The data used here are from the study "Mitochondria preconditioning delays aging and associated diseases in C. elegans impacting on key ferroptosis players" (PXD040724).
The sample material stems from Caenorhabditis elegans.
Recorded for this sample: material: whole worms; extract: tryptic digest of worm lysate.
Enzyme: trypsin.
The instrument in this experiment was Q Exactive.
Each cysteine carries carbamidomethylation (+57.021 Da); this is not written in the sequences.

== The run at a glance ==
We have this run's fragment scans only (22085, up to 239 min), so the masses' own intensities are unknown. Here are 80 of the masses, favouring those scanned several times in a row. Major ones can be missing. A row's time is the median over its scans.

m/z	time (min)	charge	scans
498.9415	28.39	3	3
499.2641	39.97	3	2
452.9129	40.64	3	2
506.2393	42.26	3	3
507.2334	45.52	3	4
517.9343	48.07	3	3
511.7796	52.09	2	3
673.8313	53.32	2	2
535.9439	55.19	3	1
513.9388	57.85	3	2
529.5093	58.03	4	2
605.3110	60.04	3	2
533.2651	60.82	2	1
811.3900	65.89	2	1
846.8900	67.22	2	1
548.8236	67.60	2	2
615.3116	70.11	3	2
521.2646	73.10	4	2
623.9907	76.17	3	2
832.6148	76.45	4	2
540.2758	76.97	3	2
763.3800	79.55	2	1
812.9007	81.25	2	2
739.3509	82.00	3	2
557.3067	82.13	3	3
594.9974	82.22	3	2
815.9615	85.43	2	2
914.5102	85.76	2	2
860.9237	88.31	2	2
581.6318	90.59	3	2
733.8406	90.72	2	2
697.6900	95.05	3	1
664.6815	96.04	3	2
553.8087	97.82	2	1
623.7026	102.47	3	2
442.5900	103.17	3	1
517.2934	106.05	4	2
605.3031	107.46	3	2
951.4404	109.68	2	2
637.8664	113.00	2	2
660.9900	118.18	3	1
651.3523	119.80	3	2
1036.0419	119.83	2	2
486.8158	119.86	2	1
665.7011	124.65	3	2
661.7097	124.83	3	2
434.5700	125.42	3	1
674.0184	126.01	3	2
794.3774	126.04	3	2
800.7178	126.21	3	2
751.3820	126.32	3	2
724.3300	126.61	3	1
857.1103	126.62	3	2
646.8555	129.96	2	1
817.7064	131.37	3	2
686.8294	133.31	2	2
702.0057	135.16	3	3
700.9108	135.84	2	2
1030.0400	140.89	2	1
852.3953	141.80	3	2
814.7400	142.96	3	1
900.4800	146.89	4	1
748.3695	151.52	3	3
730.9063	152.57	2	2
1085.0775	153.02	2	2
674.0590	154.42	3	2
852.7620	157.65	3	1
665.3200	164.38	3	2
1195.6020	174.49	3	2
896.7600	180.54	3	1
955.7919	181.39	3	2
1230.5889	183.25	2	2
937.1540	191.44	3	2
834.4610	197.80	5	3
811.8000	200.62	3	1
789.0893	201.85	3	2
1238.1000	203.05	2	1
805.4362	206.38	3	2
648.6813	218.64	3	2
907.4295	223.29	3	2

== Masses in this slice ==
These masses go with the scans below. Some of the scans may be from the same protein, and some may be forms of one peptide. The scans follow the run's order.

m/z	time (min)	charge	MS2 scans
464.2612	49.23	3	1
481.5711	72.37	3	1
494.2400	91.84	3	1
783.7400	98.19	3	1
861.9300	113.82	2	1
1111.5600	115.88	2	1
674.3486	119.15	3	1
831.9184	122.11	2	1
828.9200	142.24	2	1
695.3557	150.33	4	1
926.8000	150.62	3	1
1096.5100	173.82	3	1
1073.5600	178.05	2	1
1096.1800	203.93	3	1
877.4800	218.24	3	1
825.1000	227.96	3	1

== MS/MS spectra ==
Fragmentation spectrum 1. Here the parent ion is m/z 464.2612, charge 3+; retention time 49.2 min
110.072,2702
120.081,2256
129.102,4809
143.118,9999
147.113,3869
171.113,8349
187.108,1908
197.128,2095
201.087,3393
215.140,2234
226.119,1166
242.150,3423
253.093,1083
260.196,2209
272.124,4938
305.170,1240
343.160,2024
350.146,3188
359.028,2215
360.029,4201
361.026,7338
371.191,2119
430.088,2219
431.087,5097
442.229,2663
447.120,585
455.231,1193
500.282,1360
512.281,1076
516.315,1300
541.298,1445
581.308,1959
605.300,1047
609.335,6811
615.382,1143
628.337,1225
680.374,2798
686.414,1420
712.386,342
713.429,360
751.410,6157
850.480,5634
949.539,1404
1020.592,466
Proposed sequence: VAEAAVVAAPHDIK, very high, 99%
Source protein: Acetyl-coenzyme A synthetase (acs-19, Q18496)
What each peak is:
a2 143.118
b2 171.113
y5 609.335
y7 751.410
y8 850.480
int. AEA 272.124
y1-H2O 129.102
y1 147.113
int. AAV 242.150
int. AE 201.087
int. PHD 350.146
y6 680.374
imm. H 110.072
b5 442.229
y2 260.196
b4 371.191
int. AEAA 343.160
b6 541.298
y9 949.539
y5^2 305.170
int. HD 253.093
y4 512.281
y10 1020.592

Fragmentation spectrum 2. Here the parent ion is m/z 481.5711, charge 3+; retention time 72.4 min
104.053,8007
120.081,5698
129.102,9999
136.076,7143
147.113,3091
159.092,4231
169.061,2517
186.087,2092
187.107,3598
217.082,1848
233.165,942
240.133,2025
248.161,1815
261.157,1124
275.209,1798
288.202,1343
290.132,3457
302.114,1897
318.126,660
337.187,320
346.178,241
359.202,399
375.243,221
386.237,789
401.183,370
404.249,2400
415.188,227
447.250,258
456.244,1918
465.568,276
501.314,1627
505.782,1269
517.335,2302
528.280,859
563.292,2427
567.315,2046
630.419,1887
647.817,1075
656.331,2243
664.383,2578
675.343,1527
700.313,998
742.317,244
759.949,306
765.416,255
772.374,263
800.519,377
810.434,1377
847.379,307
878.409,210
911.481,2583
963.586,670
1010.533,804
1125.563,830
Proposed sequence: MWDVTDKYGVTK, very high, 99%
Source protein: Acetyl-coenzyme A synthetase (acs-19, Q18496)
What each peak is:
y1-H2O 129.102
imm. M 104.053
imm. Y 136.076
imm. W 159.092
a2 290.132
y1 147.113
y8 911.481
y10^2 563.292
y4 404.249
y11^2 656.331
y5 567.315
y8^2 456.244
int. WD 302.114
int. TD 217.082
y2 248.161
y7 810.434
y9^2 505.782
y11-NH3^2 647.817
y10 1125.563
y9 1010.533
y4-H2O 386.237
b2 318.126
int. WDV 401.183

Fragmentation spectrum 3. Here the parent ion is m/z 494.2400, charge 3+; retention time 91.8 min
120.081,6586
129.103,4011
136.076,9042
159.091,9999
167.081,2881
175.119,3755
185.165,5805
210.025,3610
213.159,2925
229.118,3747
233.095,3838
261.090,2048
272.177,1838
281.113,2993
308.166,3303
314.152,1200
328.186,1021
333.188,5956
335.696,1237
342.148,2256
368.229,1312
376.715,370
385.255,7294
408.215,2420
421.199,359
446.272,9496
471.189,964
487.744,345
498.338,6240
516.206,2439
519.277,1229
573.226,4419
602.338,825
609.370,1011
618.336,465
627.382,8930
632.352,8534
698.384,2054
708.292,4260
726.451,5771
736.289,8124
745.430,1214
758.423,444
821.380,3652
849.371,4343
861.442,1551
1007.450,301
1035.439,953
Proposed sequence: RDEDGYLWITGR, high, 90%
Source protein: Acetyl-coenzyme A synthetase (acs-19, Q18496)
What each peak is:
imm. W 159.091
y4 446.272
imm. Y 136.076
y5 632.352
b6 736.289
y3 333.188
b5 573.226
b7 849.371
a6 708.292
y1 175.119
a7 821.380
y5-NH3^2 308.166
b4 516.206
y6 745.430

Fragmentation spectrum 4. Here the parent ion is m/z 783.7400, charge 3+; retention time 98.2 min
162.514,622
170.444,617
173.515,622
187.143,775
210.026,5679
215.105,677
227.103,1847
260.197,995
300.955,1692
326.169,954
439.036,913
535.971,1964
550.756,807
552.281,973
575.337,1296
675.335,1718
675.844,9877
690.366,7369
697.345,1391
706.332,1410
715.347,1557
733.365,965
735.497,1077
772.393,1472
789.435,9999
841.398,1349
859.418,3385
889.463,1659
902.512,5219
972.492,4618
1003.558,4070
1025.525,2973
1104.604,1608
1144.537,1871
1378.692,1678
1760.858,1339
Proposed sequence: KIAEGSESGIGDTTTLVDESVIK, high, 90%
Source protein: Acetyl-coenzyme A synthetase (acs-19, Q18496)
What each peak is:
y7 789.435
y6 690.366
y8 902.512
b10 972.492
y9 1003.558
b9 859.418
b12 1144.537
y10 1104.604
b15-H2O^2 715.347
y7-NH3 772.393
b7-H2O 697.345
b9-H2O 841.398
y5 575.337
y2 260.197

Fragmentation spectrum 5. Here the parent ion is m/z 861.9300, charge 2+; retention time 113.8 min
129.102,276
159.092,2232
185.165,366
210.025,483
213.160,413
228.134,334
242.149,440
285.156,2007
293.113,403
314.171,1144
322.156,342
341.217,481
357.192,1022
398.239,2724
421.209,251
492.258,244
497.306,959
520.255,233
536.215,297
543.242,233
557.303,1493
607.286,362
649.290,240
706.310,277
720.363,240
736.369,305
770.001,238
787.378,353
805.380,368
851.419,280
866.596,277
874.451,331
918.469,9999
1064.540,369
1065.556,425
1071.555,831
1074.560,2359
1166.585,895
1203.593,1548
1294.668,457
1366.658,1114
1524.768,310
Proposed sequence: GIWYEGVPTYPTPSR, very high, 99%
Source protein: Acetyl-coenzyme A synthetase (acs-19, Q18496)
What each peak is:
y8 918.469
y10 1074.560
imm. W 159.092
y11 1203.593
y5 557.303
y12 1366.658
b3 357.192
int. YE 293.113
b7 805.380
b7-H2O 787.378
int. WYEG 536.215
b6 706.310
a4 492.258
b5 649.290
y6 720.363
b4 520.255

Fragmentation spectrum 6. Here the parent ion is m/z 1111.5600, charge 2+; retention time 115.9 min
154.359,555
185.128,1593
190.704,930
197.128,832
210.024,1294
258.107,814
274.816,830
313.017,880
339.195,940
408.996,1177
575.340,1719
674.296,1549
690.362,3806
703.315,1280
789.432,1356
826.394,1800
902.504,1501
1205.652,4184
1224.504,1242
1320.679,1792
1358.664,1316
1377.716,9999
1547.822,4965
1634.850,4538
Proposed sequence: IAEGSESGIGDTTTLVDESVIK picked at isotope +1, high, 90%
Source protein: Acetyl-coenzyme A synthetase (acs-19, Q18496)
What each peak is:
y13 1377.716
y15 1547.822
y16 1634.850
y11 1205.652
y6 690.362
b9-H2O 826.394
y12 1320.679
y5 575.340
b2 185.128
b7 674.296
y8 902.504
y7 789.432
int. AEG 258.107

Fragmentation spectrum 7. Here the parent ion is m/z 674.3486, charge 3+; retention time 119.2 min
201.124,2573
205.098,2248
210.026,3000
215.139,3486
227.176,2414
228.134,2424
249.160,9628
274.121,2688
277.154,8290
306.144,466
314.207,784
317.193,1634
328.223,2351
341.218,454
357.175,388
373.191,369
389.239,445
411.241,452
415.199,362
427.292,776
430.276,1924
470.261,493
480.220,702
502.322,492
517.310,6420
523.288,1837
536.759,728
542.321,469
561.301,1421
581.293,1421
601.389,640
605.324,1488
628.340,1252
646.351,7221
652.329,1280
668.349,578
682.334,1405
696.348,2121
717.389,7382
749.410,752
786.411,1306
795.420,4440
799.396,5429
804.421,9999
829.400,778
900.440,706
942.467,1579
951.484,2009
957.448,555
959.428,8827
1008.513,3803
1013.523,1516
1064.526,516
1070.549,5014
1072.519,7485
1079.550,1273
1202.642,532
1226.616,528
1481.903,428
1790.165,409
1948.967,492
Proposed sequence: IGAMHSVVFAGFSAESLAAR, very high, 99%
Source protein: Acetyl-coenzyme A synthetase (acs-19, Q18496)
What each peak is:
y8 804.421
y7 717.389
y6 646.351
y5 517.310
b11 1070.549
b8 795.420
y10 1008.513
int. SL 201.124
int. GF 205.098
b7 696.348
y9 951.484
y4 430.276
y3 317.193
b10 1013.523
y8-H2O 786.411
y11 1079.550
y6-H2O 628.340
precursor-H2O^3 668.349
y12 1226.616
int. FSA 306.144
b4 373.191

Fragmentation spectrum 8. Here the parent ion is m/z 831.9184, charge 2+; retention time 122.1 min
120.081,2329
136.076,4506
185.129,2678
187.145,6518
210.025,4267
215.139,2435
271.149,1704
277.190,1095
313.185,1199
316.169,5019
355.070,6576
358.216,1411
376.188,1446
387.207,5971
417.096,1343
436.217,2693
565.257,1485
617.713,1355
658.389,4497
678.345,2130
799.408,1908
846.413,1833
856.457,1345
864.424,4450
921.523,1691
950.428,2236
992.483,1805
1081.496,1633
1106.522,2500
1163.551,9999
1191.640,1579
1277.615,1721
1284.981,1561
Proposed sequence: ALMALGNQWLESSSR, very high, 99%
Source protein: Acetyl-coenzyme A synthetase (acs-19, Q18496)
What each peak is:
y10 1163.551
b4 387.207
b3 316.169
y7 864.424
y4 436.217
b2 185.129
y9 1106.522
y6 678.345
b8 799.408
y7-H2O 846.413
y8 992.483
y5 565.257

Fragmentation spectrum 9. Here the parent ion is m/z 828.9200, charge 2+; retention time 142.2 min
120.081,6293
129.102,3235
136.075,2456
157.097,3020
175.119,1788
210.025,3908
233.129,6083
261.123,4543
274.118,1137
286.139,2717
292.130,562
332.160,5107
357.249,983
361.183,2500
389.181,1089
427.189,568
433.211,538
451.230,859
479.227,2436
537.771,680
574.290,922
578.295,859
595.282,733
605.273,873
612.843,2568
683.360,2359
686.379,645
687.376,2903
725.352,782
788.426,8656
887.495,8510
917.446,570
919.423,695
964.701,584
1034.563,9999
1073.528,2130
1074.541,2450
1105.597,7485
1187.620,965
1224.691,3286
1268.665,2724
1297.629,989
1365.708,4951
Proposed sequence: GSFPYAFVTLNVGER, very high, 99%
Source protein: Acetyl-coenzyme A synthetase (acs-19, Q18496)
What each peak is:
y9 1034.563
y7 788.426
y8 887.495
y10 1105.597
imm. F 120.081
int. PY-CO 233.129
int. SFP 332.160
y12 1365.708
int. PY 261.123
int. VG-CO 129.102
int. VG 157.097
y6 687.376
y11 1268.665
int. VGE 286.139
y3 361.183
imm. Y 136.075
int. FPYA 479.227
y12^2 683.360
y1 175.119
b3-H2O 274.118
b4 389.181
y5 574.290
b6-H2O 605.273
int. PYAFV 578.295
b3 292.130

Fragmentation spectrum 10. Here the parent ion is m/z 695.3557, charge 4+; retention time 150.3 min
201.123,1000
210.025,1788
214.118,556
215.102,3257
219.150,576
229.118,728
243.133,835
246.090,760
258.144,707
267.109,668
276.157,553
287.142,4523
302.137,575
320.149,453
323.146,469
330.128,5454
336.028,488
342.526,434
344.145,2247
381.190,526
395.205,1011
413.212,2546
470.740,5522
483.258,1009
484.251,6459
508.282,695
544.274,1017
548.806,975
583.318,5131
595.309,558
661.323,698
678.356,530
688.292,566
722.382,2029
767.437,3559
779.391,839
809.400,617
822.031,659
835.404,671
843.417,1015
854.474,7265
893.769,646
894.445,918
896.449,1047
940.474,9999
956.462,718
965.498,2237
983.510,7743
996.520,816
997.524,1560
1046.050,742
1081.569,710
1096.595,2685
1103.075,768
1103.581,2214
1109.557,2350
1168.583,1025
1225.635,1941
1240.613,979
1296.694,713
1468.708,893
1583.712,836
Proposed sequence: VDDLMNVSGHLLSTAEIESALVAHEK, very high, 99%
Source protein: Acetyl-coenzyme A synthetase (acs-19, Q18496)
What each peak is:
y9 983.510
y8 854.474
y4 484.251
b3 330.128
y5 583.318
y7 767.437
b2 215.102
y10 1096.595
y3 413.212
int. DDL 344.145
y9-H2O 965.498
y11 1225.635
y22^2 1168.583
y3-H2O 395.205
y9-H2O^2 483.258
int. LS 201.123
y10^2 548.806
y22^3 779.391
int. EI 243.133
y19^2 996.520
y21^2 1103.075
int. MN 246.090
y20^2 1046.050
int. DL 229.118
y2-H2O 258.144
int. HE 267.109
y25^3 893.769
a3 302.137
b6 688.292
int. NV 214.118
y2 276.157
int. VSGH 381.190

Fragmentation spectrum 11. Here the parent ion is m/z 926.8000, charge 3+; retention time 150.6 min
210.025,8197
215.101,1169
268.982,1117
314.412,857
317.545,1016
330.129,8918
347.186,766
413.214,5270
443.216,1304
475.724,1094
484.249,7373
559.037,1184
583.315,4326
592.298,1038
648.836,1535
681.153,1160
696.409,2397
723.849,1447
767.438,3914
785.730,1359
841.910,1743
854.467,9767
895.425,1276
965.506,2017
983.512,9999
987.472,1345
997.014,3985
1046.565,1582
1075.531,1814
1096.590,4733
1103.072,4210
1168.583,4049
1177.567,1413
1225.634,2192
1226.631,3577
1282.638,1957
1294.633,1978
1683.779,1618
The same neutral mass as scan 10, at another charge and at about the same time. Recurring here: scan 10's y5, y7, y8, y9, y10, y11, y21^2 and y22^2.
Proposed sequence: VDDLMNVSGHLLSTAEIESALVAHEK, very high, 99%
Source protein: Acetyl-coenzyme A synthetase (acs-19, Q18496)
What each peak is:
y9 983.512
y8 854.467
b3 330.129
y4 484.249
y3 413.214
y10 1096.590
y5 583.315
y21^2 1103.072
y22^2 1168.583
y7 767.438
y6 696.409
y11 1225.634
y9-H2O 965.506
b12 1294.633
y24^2 1282.638
b16^2 841.910
y12^2 648.836
b4 443.216
b2 215.101

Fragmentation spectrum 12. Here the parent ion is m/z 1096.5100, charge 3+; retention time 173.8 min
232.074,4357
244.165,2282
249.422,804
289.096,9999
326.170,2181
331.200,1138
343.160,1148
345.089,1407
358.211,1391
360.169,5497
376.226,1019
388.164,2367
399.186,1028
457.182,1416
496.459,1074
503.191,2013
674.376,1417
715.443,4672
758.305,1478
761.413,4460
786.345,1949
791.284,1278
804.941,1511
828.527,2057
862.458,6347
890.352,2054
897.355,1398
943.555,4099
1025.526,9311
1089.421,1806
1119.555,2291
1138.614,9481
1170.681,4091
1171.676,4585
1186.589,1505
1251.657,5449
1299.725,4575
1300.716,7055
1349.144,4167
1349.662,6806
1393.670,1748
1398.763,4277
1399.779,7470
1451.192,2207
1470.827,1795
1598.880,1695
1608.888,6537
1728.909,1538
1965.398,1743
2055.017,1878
Proposed sequence: CAGVDSPVEWMDSEDPLFILYTSGSTGKPK picked at isotope +1, very high, 99%
Source protein: Acetyl-coenzyme A synthetase (acs-19, Q18496)
What each peak is:
b3 289.096
y11 1138.614
y10 1025.526
y15 1608.888
y9 862.458
a4 360.169
y8 761.413
b2 232.074
y13 1398.763
y24^2 1349.144
b4 388.164
y2 244.165
int. PVE 326.170
b5 503.191
b8 786.345
y19 2055.017
y15^2 804.941
y21^2 1186.589
y7 674.376
int. PLF 358.211
int. AGVD 343.160
int. VDSP 399.186

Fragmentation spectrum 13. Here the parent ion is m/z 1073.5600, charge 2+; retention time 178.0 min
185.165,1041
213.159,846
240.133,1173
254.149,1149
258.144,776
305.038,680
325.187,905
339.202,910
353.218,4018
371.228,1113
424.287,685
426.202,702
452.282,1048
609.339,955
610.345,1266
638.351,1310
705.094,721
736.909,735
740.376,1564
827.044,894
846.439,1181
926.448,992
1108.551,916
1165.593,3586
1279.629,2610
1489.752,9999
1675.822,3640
Proposed sequence: VIGTVGEPINPAAWMWLYK picked at isotope +1, very high, 99%
Source protein: Acetyl-coenzyme A synthetase (acs-19, Q18496)
What each peak is:
y12 1489.752
b4-H2O 353.218
y14 1675.822
y9 1165.593
y10 1279.629
y5 740.376
b7-H2O 638.351
y4 isotope 610.345
int. PAA 240.133
b4 371.228
b5-H2O 452.282
a2 185.165
y6 926.448
y4 609.339
int. PIN 325.187
b2 213.159
int. GTV 258.144

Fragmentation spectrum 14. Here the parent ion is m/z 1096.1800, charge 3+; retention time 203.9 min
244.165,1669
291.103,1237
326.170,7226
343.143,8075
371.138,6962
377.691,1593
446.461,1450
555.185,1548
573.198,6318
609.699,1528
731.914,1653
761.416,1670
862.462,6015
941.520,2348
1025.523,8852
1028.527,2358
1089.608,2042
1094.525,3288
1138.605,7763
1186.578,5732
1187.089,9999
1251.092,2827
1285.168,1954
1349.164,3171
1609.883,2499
Proposed sequence: CAGVDSPVEWMDSEDPLFILYTSGSTGKPK, high, 90%
Source protein: Acetyl-coenzyme A synthetase (acs-19, Q18496)
What each peak is:
y21^2 isotope 1187.089
y10 1025.523
y11 1138.605
int. PVE 326.170
y9 862.462
y21^2 1186.578
y24^2 1349.164
y22^2 1251.092
y8 761.416
y2 244.165

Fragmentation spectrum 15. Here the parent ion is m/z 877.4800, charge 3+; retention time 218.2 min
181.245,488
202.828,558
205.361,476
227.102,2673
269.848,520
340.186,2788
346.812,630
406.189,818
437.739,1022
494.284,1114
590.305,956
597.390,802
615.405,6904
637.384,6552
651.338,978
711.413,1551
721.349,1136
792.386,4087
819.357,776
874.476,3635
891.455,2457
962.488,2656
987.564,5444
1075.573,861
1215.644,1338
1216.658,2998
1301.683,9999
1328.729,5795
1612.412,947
Proposed sequence: RGDVVALYLPMIPELAVAMLACAR picked at isotope +1, very high, 99%
Source protein: Acetyl-coenzyme A synthetase (acs-19, Q18496)
What each peak is:
y12 1301.683
b12 1328.729
b9 987.564
y7 792.386
b8 874.476
b11 isotope 1216.658
int. IPE 340.186
int. PE 227.102
y9 962.488
y8 891.455
b7 711.413
b11 1215.644
y6 721.349
b9^2 494.284
b8^2 437.739
y12^2 651.338
y5 590.305
y10 1075.573
y3 406.189

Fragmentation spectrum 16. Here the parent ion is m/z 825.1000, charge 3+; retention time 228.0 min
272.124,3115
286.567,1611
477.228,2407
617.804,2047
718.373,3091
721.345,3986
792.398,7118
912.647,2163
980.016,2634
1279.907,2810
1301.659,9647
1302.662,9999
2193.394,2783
Proposed sequence: GDVVALYLPMIPELAVAMLACAR, high, 90%
Source protein: Acetyl-coenzyme A synthetase (acs-19, Q18496)
What each peak is:
y12 isotope 1302.662
y12 1301.659
y7 792.398
y6 721.345
b3 272.124
b7 718.373
y4 477.228

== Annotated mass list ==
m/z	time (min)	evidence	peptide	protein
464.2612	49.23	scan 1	VAEAAVVAAPHDIK	acs-19
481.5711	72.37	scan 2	MWDVTDKYGVTK	acs-19
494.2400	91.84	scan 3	RDEDGYLWITGR	acs-19
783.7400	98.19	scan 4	KIAEGSESGIGDTTTLVDESVIK	acs-19
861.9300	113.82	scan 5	GIWYEGVPTYPTPSR	acs-19
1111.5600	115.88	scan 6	IAEGSESGIGDTTTLVDESVIK picked at isotope +1	acs-19
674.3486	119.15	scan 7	IGAMHSVVFAGFSAESLAAR	acs-19
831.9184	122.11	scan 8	ALMALGNQWLESSSR	acs-19
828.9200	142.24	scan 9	GSFPYAFVTLNVGER	acs-19
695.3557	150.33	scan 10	VDDLMNVSGHLLSTAEIESALVAHEK	acs-19
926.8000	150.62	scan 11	VDDLMNVSGHLLSTAEIESALVAHEK	acs-19
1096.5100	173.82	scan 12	CAGVDSPVEWMDSEDPLFILYTSGSTGKPK picked at isotope +1	acs-19
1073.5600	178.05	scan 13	VIGTVGEPINPAAWMWLYK picked at isotope +1	acs-19
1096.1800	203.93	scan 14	CAGVDSPVEWMDSEDPLFILYTSGSTGKPK	acs-19
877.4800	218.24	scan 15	RGDVVALYLPMIPELAVAMLACAR picked at isotope +1	acs-19
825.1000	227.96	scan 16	GDVVALYLPMIPELAVAMLACAR	acs-19

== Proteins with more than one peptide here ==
- Scans 1, 2, 3, 4, 5, 6, 7, 8, 9, 10, 11, 12, 13, 14, 15 and 16: 14 peptides of Acetyl-coenzyme A synthetase (acs-19, Q18496). These scans cover residues 150-193, 274-303, 358-384, 394-408, 413-431, 535-601 and 648-670 of its 680 residues.